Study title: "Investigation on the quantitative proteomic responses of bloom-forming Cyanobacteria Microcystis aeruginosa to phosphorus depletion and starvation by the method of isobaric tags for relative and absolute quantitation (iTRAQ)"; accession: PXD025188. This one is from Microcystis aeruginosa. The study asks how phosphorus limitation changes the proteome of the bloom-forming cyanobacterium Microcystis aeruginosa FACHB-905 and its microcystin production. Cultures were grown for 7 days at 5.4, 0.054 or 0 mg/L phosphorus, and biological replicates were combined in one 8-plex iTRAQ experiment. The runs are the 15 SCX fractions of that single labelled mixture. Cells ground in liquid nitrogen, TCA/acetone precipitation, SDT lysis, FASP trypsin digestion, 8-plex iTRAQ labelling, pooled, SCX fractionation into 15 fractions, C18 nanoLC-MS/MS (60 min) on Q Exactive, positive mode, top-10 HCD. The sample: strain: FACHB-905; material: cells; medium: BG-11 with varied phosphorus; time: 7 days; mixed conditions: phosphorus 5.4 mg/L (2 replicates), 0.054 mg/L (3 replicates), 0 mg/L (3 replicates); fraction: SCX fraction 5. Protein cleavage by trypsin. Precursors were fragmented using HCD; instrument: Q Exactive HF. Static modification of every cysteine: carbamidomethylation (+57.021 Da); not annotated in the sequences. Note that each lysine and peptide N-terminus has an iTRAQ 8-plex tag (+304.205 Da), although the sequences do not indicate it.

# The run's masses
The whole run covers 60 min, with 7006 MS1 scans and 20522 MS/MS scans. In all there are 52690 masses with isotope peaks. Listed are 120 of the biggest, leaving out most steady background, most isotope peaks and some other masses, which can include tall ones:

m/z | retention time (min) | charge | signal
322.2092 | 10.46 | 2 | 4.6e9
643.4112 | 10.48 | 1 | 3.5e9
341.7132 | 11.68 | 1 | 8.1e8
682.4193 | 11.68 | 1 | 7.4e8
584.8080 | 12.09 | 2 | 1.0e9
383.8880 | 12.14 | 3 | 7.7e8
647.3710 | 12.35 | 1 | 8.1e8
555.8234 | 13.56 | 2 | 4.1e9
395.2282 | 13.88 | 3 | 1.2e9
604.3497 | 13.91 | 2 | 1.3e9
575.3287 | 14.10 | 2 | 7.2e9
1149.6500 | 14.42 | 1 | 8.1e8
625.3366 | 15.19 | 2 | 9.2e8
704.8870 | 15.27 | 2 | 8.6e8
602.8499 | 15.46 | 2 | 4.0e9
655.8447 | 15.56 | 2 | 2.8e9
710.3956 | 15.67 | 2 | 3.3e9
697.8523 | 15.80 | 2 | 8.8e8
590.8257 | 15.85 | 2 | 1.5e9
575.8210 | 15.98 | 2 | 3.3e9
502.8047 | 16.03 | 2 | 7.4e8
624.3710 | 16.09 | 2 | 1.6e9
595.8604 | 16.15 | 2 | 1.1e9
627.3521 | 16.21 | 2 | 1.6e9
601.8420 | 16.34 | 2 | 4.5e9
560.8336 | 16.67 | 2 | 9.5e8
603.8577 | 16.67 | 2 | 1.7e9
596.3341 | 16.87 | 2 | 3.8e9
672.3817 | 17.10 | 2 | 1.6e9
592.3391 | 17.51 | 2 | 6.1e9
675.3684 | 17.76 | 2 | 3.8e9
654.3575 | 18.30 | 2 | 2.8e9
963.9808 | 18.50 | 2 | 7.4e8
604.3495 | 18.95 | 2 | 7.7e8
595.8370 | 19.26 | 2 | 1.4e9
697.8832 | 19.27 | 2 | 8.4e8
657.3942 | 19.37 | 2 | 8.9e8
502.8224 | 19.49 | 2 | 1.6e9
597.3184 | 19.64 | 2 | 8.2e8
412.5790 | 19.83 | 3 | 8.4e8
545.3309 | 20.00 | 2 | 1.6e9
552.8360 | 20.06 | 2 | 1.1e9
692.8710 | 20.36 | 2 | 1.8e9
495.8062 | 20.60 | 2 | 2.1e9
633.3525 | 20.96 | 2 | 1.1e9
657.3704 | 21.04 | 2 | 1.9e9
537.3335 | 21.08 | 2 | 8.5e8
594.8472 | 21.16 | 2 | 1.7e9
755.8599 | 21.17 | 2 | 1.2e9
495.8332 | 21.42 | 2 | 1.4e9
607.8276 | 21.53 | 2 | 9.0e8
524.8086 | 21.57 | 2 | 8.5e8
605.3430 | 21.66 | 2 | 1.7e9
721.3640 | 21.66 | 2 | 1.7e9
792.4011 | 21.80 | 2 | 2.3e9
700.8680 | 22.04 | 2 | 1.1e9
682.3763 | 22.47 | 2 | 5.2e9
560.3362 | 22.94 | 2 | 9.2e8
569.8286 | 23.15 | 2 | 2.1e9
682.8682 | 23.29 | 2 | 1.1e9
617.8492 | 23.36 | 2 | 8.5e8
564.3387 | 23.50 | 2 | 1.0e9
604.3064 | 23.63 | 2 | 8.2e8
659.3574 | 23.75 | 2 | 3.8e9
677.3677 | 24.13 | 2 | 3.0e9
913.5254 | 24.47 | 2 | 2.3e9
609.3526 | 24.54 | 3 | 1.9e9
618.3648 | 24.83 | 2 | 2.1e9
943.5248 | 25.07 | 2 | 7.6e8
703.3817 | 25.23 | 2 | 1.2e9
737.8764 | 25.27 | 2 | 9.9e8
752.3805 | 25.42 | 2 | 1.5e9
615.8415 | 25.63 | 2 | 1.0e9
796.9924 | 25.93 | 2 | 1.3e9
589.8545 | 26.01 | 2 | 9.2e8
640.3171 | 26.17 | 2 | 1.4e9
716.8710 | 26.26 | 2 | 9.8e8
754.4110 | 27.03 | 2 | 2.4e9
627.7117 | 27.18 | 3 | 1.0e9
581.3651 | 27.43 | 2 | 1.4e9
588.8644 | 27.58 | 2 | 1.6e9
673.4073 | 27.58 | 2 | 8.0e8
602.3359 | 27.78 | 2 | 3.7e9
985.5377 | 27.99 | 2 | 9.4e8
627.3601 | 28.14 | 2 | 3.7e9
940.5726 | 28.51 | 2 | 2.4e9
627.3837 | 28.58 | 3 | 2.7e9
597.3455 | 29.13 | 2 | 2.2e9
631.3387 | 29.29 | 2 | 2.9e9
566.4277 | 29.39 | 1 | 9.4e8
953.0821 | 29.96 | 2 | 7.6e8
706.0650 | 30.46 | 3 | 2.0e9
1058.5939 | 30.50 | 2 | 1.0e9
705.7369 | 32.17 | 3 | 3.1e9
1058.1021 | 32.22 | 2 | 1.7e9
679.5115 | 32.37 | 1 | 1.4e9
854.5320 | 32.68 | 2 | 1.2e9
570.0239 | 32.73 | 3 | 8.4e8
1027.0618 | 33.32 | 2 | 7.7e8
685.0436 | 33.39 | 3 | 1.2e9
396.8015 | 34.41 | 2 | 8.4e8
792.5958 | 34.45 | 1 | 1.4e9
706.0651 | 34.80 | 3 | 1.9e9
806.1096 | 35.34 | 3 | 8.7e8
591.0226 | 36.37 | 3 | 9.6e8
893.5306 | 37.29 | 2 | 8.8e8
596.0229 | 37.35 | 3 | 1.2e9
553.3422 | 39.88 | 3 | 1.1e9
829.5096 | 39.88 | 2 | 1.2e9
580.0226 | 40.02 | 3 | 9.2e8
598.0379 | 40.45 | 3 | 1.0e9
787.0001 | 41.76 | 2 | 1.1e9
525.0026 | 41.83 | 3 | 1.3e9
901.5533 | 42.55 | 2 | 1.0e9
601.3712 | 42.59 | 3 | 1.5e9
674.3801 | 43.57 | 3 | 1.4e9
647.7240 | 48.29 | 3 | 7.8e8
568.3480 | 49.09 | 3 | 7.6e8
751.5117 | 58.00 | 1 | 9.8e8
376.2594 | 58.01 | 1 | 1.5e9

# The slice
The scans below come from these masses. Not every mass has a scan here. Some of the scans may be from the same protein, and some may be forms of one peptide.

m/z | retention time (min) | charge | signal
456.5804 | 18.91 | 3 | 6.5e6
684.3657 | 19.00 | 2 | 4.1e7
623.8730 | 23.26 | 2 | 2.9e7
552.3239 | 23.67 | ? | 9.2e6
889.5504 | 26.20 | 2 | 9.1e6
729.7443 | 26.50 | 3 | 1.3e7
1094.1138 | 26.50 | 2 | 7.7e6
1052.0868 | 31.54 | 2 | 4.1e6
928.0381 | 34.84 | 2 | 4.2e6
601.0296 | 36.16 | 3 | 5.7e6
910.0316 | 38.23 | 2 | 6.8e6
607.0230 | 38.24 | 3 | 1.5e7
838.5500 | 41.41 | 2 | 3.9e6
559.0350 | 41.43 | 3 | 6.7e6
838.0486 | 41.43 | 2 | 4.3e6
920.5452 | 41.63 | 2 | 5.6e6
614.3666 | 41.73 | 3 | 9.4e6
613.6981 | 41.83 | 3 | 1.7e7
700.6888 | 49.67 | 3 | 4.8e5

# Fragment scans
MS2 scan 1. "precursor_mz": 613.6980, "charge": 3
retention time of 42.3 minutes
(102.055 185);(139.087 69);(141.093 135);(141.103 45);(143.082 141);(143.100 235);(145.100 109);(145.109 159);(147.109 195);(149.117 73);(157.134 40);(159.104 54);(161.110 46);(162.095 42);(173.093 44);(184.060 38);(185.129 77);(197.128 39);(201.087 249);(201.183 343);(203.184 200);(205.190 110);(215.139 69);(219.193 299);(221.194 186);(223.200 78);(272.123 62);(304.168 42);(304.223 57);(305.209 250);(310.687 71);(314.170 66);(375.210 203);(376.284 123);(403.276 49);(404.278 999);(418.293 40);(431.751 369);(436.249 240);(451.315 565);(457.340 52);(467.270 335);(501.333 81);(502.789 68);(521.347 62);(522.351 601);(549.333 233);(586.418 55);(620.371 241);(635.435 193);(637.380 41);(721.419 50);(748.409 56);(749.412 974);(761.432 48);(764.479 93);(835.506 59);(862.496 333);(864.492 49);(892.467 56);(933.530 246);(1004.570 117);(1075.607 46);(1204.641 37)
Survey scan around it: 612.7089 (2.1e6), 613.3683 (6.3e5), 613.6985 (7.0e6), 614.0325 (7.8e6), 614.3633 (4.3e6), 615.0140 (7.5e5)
Best candidate: MLAELAAAEIAK (confidence 99%)
Source protein: Uncharacterized protein (MAE_26730, B0JIJ7)
Assignments: {"102.055": "imm E", "272.123": "internal-AAE", "305.209": "tag ion", "314.170": "internal-LAE", "436.249": "b1", "451.315": "y1", "522.351": "y2", "549.333": "b2", "620.371": "b3", "635.435": "y3", "721.419": "a4", "749.412": "b4", "764.479": "y4", "835.506": "y5", "862.496": "b5", "933.530": "b6", "1004.570": "b7", "1075.607": "b8", "1204.641": "b9"}

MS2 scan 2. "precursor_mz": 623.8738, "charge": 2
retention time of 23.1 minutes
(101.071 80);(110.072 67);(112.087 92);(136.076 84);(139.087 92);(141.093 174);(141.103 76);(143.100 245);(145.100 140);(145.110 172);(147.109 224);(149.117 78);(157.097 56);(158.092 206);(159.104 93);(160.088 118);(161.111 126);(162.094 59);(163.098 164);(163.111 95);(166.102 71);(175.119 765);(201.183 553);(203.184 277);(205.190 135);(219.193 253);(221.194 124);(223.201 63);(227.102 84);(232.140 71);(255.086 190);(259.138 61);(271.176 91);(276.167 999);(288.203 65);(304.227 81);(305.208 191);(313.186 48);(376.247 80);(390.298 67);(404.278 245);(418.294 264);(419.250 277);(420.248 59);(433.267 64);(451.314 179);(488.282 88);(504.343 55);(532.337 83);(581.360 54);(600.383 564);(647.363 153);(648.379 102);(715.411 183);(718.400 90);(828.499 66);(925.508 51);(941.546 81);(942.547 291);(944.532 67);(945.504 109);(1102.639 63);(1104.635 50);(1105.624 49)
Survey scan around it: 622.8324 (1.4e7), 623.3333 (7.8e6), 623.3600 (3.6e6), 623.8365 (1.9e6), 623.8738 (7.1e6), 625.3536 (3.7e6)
Best candidate: NLN(+0.98)AIQIR (confidence 99%)
Source protein: gluconokinase (MAE_38500, B0JPU8)
Assignments: {"101.071": "imm Q", "112.087": "imm R-NH3", "158.092": "y1-NH3", "175.119": "y1", "271.176": "y2-NH3", "288.203": "y2", "313.186": "internal-AIQ", "419.250": "b1", "504.343": "a2", "532.337": "b2", "600.383": "y5", "647.363": "b3", "715.411": "y6", "718.400": "b4", "828.499": "y7", "941.546": "b6-H2O"}

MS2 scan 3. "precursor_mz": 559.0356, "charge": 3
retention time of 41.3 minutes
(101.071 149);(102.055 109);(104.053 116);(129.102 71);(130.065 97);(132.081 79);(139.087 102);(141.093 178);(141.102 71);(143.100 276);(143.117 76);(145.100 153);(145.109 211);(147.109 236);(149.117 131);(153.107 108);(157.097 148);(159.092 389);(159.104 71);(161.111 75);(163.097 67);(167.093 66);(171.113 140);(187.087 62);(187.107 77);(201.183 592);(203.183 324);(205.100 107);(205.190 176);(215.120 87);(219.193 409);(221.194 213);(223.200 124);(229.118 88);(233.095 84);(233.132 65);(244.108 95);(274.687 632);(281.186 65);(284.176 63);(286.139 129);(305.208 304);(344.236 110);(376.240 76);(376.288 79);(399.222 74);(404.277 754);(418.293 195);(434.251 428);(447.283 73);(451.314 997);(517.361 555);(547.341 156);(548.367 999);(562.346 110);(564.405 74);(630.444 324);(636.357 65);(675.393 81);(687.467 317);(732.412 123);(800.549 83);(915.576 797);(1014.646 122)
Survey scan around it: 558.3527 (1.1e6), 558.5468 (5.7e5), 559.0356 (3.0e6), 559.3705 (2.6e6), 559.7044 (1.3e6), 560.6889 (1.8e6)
Best candidate: VLLGLDVIPK (confidence 99%)
Source protein: Circadian clock protein KaiB homolog (kaiB, B0JSG0)
Assignments: {"143.117": "internal-LG-CO", "171.113": "internal-LG", "229.118": "internal-LD", "274.687": "y2++", "286.139": "internal-GLD", "305.208": "tag ion", "376.288": "a1", "399.222": "internal-LGLD", "404.277": "b1", "451.314": "y1", "517.361": "b2", "548.367": "y2", "630.444": "b3", "687.467": "b4", "800.549": "b5", "915.576": "b6", "1014.646": "b7"}

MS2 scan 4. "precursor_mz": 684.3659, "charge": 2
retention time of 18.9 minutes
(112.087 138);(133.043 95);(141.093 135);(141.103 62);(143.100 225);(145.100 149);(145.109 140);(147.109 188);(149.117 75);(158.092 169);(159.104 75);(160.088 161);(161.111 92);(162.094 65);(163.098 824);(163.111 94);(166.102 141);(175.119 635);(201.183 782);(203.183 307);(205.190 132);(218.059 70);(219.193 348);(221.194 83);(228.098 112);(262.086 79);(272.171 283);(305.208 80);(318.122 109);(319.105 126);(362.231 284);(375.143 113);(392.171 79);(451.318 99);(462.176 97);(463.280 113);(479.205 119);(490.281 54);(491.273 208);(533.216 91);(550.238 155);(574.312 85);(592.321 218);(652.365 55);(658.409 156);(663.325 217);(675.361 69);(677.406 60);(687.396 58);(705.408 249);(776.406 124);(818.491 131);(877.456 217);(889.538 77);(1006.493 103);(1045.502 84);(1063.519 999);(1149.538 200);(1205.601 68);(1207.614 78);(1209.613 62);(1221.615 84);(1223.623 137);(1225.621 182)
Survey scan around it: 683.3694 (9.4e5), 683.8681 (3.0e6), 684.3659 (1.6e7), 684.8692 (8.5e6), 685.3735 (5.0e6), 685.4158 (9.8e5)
Best candidate: GETIIASGCR (confidence 99%)
Source protein: Bifunctional protein GlmU (glmU, B0JJ82)
Assignments: {"112.087": "imm R-NH3", "133.043": "imm C(cam)", "158.092": "y1-NH3", "175.119": "y1", "318.122": "y2-NH3", "362.231": "b1", "375.143": "y3-NH3", "392.171": "y3", "462.176": "y4-NH3", "463.280": "a2", "479.205": "y4", "491.273": "b2", "533.216": "y5-NH3", "550.238": "y5", "574.312": "b3-H2O", "592.321": "b3", "663.325": "y6", "675.361": "parent-H2O++", "687.396": "b4-H2O", "705.408": "b4", "776.406": "y7", "818.491": "b5", "877.456": "y8", "889.538": "b6", "1006.493": "y9"}

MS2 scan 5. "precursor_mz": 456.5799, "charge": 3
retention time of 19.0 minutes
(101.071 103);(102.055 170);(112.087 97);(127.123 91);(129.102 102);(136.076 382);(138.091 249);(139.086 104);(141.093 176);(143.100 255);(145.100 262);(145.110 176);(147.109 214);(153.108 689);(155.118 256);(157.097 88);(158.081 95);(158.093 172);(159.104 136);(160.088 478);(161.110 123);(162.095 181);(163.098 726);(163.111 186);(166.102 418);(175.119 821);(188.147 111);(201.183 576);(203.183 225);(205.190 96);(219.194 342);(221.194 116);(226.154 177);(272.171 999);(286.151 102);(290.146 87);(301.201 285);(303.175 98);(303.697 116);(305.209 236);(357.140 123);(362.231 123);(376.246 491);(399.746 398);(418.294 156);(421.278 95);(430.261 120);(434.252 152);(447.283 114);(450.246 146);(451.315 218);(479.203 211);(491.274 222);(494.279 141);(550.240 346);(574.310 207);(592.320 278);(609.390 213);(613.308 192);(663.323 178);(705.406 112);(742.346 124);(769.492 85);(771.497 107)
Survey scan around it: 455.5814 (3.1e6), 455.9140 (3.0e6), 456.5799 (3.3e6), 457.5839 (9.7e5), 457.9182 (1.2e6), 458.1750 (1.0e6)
Same neutral mass as scan 4, at another charge and at about the same time. Shared peaks include scan 4's b1, b2, b3, b4, y1, y4, y5 and y6.
Best candidate: GETIIASGCR (confidence 99%)
Source protein: Bifunctional protein GlmU (glmU, B0JJ82)
Assignments: {"102.055": "imm E", "112.087": "imm R-NH3", "158.093": "y1-NH3", "175.119": "y1", "305.209": "tag ion", "362.231": "b1", "479.203": "y4", "491.274": "b2", "550.240": "y5", "574.310": "b3-H2O", "592.320": "b3", "663.323": "y6", "705.406": "b4"}

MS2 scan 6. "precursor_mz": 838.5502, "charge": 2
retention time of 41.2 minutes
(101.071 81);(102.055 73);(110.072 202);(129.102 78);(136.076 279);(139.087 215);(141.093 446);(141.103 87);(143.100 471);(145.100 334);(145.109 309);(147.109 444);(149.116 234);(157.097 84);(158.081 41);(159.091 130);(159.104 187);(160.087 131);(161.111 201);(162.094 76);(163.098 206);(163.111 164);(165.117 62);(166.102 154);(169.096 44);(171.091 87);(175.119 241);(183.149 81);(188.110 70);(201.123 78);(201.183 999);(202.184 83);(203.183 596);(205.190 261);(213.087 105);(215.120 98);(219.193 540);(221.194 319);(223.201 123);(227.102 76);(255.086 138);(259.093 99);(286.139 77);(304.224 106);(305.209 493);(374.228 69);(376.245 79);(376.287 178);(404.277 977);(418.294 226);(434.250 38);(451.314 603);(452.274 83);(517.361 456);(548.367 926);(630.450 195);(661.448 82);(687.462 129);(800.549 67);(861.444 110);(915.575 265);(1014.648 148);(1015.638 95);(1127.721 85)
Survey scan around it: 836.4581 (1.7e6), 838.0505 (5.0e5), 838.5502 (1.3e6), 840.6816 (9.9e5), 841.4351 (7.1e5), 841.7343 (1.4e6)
Best candidate: VLLGLDVIPK as its M+1 isotope (confidence 99%)
Source protein: Circadian clock protein KaiB homolog (kaiB, B0JSG0)
Assignments: {"286.139": "internal-GLD", "305.209": "tag ion", "376.287": "a1", "404.277": "b1", "451.314": "y1", "517.361": "b2", "548.367": "y2", "630.450": "b3", "661.448": "y3", "687.462": "b4", "800.549": "b5", "915.575": "b6", "1014.648": "b7", "1127.721": "b8"}

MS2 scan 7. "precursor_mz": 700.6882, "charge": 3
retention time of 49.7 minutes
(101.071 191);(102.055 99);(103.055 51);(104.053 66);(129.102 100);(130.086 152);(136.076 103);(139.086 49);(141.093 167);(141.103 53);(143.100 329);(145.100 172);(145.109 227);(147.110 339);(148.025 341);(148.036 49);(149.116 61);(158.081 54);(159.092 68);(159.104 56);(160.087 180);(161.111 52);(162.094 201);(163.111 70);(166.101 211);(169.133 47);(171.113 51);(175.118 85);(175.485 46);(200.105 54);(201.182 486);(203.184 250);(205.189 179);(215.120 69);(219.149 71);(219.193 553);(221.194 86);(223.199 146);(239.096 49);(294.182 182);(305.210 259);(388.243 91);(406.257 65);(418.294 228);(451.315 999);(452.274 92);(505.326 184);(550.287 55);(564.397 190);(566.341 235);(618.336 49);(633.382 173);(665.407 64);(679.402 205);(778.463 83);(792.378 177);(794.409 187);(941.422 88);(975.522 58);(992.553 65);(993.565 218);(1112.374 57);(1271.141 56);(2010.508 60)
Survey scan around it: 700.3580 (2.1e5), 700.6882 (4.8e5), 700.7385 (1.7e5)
Best candidate: no peptide assigned

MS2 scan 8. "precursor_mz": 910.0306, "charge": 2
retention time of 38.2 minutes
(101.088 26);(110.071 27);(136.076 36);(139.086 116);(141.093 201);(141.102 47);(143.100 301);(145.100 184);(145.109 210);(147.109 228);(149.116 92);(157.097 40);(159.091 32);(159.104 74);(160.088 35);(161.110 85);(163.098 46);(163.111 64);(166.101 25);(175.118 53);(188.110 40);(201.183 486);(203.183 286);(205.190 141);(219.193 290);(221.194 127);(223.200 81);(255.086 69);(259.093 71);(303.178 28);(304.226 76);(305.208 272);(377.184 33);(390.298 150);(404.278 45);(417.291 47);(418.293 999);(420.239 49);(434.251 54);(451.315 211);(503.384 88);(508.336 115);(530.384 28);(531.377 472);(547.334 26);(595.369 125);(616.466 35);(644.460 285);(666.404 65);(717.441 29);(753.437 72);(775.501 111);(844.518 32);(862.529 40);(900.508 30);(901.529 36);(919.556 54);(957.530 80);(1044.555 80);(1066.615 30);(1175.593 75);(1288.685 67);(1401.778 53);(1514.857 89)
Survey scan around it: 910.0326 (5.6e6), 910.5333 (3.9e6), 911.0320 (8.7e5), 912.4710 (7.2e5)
Best candidate: LILMSGFSASGK (confidence 99%)
Source protein: gluconokinase (MAE_38500, B0JPU8)
Assignments: {"305.208": "tag ion", "390.298": "a1", "418.293": "b1", "451.315": "y1", "503.384": "a2", "508.336": "y2", "531.377": "b2", "595.369": "y3", "616.466": "a3", "644.460": "b3", "666.404": "y4", "753.437": "y5", "775.501": "b4", "844.518": "b5-H2O", "862.529": "b5", "900.508": "y6", "901.529": "parent-NH3++", "919.556": "b6", "957.530": "y7", "1044.555": "y8", "1066.615": "b7", "1175.593": "y9", "1288.685": "y10", "1401.778": "y11"}

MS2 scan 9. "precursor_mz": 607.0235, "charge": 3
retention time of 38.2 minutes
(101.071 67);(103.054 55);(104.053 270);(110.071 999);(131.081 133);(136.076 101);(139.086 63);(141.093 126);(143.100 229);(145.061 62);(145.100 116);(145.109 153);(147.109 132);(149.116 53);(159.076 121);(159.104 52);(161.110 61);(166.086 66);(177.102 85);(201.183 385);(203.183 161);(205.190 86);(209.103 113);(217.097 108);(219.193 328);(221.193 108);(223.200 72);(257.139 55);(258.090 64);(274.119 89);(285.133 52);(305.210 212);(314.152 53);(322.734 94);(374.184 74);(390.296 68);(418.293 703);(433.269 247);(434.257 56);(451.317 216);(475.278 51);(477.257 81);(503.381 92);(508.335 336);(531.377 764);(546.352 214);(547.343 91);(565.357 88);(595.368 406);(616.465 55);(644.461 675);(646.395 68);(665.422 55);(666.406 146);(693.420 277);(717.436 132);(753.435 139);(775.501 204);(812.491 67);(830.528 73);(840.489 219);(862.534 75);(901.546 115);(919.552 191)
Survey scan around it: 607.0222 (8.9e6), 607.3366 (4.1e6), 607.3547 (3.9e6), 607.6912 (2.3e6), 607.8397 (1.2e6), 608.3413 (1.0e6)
Same neutral mass as scan 8, at another charge and at about the same time. Recurring here: that scan's b4, b5, b6, y1, y2, y3, y4 and y5.
Best candidate: LILMSGFSASGK (confidence 99%)
Source protein: gluconokinase (MAE_38500, B0JPU8)
Assignments: {"104.053": "imm M", "131.081": "internal-SA-CO", "145.061": "internal-SG", "159.076": "internal-SA", "305.210": "tag ion", "390.296": "a1", "418.293": "b1", "451.317": "y1", "503.381": "a2", "508.335": "y2", "531.377": "b2", "595.368": "y3", "616.465": "a3", "644.461": "b3", "666.406": "y4", "753.435": "y5", "775.501": "b4", "862.534": "b5", "901.546": "b6-H2O", "919.552": "b6"}

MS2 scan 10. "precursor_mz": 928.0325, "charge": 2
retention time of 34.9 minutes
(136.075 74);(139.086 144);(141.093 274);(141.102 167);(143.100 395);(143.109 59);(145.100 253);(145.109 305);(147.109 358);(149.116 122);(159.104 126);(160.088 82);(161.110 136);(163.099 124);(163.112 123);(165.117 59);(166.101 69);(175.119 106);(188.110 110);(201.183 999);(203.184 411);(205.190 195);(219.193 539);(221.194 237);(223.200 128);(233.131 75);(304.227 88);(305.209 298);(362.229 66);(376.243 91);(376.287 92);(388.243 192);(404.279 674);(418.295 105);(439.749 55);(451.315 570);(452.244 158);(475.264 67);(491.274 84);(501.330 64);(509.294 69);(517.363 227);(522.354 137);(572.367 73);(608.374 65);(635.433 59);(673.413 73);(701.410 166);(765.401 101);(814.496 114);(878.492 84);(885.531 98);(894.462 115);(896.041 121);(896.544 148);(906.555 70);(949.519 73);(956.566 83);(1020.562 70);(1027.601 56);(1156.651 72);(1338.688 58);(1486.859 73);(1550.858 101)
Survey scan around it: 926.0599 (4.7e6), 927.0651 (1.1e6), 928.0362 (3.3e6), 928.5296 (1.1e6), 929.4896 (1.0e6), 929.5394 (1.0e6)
Relative to scan 1, the neutral mass is about 15.98 Da heavier. Recurring here: that scan's y1, y2 and y3. Shifted by that mass: scan 1's b4 to 765.401, b5 to 878.492, b6 to 949.519, b7 to 1020.562.
Best candidate: M(+15.99)LAELAAAEIAK (confidence 80%)
Source protein: Uncharacterized protein (MAE_26730, B0JIJ7), if the peptide is right
Assignments: {"305.209": "tag ion", "451.315": "y1", "452.244": "b1", "501.330": "b2-CH4SO", "522.354": "y2", "572.367": "b3-CH4SO", "608.374": "a3", "635.433": "y3", "701.410": "b4-CH4SO", "765.401": "b4", "814.496": "b5-CH4SO", "878.492": "b5", "885.531": "b6-CH4SO", "896.041": "parent-CH4SO++", "896.544": "parent-CH4SO++ iso1", "906.555": "y6", "949.519": "b6", "956.566": "b7-CH4SO", "1020.562": "b7", "1027.601": "b8-CH4SO"}

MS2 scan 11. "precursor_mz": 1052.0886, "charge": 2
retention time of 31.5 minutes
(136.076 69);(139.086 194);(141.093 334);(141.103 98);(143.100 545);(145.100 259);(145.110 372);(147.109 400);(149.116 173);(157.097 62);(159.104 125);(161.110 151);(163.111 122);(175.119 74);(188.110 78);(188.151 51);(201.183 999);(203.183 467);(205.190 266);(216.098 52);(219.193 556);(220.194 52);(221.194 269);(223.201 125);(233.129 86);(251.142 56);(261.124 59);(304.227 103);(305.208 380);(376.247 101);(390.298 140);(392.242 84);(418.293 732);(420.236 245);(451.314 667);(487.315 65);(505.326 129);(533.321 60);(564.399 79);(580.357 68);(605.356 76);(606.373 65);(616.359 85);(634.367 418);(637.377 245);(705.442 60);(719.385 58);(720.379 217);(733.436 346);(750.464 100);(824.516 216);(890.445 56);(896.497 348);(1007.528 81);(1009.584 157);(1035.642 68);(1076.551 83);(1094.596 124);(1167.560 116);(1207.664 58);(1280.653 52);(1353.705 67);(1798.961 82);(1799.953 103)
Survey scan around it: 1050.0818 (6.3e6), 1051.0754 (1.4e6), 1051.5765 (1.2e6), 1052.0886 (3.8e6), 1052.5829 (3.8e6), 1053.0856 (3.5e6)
Best candidate: ISEVYISQEIGEK (confidence 99%)
Source protein: PxcA protein (pxcA, B0JNK4)
Assignments: {"136.076": "imm Y", "305.208": "tag ion", "390.298": "a1", "418.293": "b1", "451.314": "y1", "487.315": "b2-H2O", "505.326": "b2", "580.357": "y2", "606.373": "a3", "616.359": "b3-H2O", "634.367": "b3", "637.377": "y3", "705.442": "a4", "733.436": "b4", "750.464": "y4", "896.497": "b5", "1009.584": "b6", "1094.596": "y7", "1207.664": "y8", "1353.705": "b9"}

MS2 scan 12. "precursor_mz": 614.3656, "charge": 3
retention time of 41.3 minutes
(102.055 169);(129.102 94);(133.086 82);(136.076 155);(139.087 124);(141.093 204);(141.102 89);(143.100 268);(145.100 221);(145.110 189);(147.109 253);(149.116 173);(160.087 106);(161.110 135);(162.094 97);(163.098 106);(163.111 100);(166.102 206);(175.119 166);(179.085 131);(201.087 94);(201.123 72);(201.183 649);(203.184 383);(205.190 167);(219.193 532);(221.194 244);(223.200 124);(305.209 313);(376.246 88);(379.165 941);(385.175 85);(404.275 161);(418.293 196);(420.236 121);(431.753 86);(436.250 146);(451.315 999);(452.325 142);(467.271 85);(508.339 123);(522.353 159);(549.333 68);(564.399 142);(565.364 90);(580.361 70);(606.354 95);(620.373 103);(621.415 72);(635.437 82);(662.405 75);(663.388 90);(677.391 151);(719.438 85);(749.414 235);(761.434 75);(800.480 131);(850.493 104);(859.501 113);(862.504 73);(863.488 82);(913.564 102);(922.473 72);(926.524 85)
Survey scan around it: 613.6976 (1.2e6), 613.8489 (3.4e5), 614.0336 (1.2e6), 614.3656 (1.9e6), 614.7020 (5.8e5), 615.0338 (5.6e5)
Best candidate: MLAELAAAEIAK as its M+2 isotope (confidence 99%)
Source protein: Uncharacterized protein (MAE_26730, B0JIJ7)
Assignments: {"102.055": "imm E", "305.209": "tag ion", "436.250": "b1", "451.315": "y1", "522.353": "y2", "549.333": "b2", "620.373": "b3", "635.437": "y3", "749.414": "b4", "862.504": "b5"}

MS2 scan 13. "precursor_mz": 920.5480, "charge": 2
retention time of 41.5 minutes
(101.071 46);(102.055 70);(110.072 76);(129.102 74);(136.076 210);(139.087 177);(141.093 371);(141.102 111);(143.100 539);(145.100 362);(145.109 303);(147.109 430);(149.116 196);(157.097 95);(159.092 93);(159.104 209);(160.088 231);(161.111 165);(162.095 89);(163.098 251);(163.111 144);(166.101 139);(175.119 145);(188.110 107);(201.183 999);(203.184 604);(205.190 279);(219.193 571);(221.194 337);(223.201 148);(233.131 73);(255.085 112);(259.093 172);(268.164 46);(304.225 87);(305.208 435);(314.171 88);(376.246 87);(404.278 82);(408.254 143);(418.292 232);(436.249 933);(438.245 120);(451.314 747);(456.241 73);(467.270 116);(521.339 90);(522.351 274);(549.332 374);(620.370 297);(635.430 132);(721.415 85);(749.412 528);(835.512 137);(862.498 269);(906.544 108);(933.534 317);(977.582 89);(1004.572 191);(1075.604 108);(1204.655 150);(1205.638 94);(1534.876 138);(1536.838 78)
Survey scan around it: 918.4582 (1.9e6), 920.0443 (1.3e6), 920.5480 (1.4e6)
Best candidate: MLAELAAAEIAK as its M+1 isotope (confidence 99%)
Source protein: Uncharacterized protein (MAE_26730, B0JIJ7)
Assignments: {"102.055": "imm E", "305.208": "tag ion", "408.254": "a1", "436.249": "b1", "451.314": "y1", "521.339": "a2", "522.351": "y2", "549.332": "b2", "620.370": "b3", "635.430": "y3", "721.415": "a4", "749.412": "b4", "835.512": "y5", "862.498": "b5", "906.544": "y6", "933.534": "b6", "977.582": "y7", "1004.572": "b7", "1075.604": "b8", "1204.655": "b9"}

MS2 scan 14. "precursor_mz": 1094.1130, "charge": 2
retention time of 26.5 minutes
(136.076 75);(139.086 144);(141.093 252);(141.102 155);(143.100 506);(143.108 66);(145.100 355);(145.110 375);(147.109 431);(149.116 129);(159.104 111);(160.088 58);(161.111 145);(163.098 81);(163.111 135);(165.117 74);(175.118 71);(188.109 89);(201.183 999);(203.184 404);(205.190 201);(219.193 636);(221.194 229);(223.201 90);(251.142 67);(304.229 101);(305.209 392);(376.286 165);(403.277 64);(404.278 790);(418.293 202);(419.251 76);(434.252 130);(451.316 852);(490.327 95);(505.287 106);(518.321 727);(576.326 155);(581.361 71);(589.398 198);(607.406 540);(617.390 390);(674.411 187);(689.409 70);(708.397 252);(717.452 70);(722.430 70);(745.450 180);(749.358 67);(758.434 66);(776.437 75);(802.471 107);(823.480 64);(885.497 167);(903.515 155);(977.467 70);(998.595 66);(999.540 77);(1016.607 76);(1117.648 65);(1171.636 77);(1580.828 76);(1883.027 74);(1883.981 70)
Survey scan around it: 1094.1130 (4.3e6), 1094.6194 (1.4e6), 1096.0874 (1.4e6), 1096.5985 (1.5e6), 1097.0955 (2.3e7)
Best candidate: VNVGAGTITANYDGVK (confidence 99%)
Source protein: Bifunctional protein GlmU (glmU, B0JJ82)
Assignments: {"136.076": "imm Y", "305.209": "tag ion", "376.286": "a1", "404.278": "b1", "451.316": "y1", "490.327": "a2", "518.321": "b2", "589.398": "a3", "607.406": "y3", "617.390": "b3", "674.411": "b4", "717.452": "a5", "722.430": "y4", "745.450": "b5", "802.471": "b6", "885.497": "y5", "903.515": "b7", "998.595": "b8-H2O", "999.540": "y6", "1016.607": "b8", "1117.648": "b9", "1171.636": "y8", "1580.828": "b13"}

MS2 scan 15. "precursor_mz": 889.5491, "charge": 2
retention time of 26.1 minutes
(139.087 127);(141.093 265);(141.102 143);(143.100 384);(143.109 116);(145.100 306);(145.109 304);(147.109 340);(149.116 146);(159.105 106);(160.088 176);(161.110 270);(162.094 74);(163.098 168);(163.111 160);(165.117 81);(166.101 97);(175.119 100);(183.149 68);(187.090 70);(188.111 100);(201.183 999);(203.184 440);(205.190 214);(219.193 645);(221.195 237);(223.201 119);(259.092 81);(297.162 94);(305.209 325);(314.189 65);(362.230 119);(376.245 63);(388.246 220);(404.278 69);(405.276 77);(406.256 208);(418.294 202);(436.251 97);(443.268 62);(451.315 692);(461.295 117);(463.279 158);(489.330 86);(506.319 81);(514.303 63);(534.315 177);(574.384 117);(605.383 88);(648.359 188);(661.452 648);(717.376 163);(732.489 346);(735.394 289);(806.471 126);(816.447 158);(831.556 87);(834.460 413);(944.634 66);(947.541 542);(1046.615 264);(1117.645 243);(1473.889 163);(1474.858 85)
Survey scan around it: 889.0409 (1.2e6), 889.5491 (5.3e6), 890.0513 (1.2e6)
Best candidate: TGANSVLVAPLK (confidence 99%)
Source protein: Bifunctional protein GlmU (glmU, B0JJ82)
Assignments: {"305.209": "tag ion", "406.256": "b1", "451.315": "y1", "463.279": "b2", "506.319": "a3", "534.315": "b3", "648.359": "b4", "661.452": "y3", "717.376": "b5-H2O", "732.489": "y4", "735.394": "b5", "816.447": "b6-H2O", "831.556": "y5", "834.460": "b6", "944.634": "y6", "947.541": "b7", "1046.615": "b8", "1117.645": "b9"}

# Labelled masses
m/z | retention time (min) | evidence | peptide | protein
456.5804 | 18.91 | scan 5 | GETIIASGCR | glmU
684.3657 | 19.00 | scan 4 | GETIIASGCR | glmU
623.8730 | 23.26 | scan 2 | NLN(+0.98)AIQIR | gluconokinase (B0JPU8)
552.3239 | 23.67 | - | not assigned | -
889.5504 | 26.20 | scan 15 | TGANSVLVAPLK | glmU
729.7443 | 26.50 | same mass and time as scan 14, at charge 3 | VNVGAGTITANYDGVK | glmU
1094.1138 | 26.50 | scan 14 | VNVGAGTITANYDGVK | glmU
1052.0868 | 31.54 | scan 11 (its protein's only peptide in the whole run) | ISEVYISQEIGEK | pxcA (rests on one peptide)
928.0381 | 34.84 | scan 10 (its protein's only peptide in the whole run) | M(+15.99)LAELAAAEIAK (uncertain) | Uncharacterized protein (B0JIJ7), if the peptide is right (rests on one peptide)
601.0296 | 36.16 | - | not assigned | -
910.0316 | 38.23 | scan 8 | LILMSGFSASGK | gluconokinase (B0JPU8)
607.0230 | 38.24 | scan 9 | LILMSGFSASGK | gluconokinase (B0JPU8)
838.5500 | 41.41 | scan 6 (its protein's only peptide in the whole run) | VLLGLDVIPK as its M+1 isotope | kaiB (rests on one peptide)
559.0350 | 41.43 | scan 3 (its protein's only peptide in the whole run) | VLLGLDVIPK | kaiB (rests on one peptide)
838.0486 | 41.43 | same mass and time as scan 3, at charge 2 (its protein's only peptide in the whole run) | VLLGLDVIPK | kaiB (rests on one peptide)
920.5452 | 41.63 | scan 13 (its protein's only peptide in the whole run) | MLAELAAAEIAK as its M+1 isotope | Uncharacterized protein (B0JIJ7) (rests on one peptide)
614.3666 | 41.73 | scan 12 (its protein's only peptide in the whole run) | MLAELAAAEIAK as its M+2 isotope | Uncharacterized protein (B0JIJ7) (rests on one peptide)
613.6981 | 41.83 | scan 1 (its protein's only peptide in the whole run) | MLAELAAAEIAK | Uncharacterized protein (B0JIJ7) (rests on one peptide)
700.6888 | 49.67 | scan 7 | not assigned | -

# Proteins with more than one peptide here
- Scans 2, 8 and 9: 2 peptides of gluconokinase (MAE_38500, B0JPU8). These scans cover residues 337-348 and 358-365 of its 508 residues.
- Scans 4, 5, 14 and 15: 3 peptides of Bifunctional protein GlmU (glmU, B0JJ82). These scans cover residues 279-288, 372-387 and 399-410 of its 450 residues.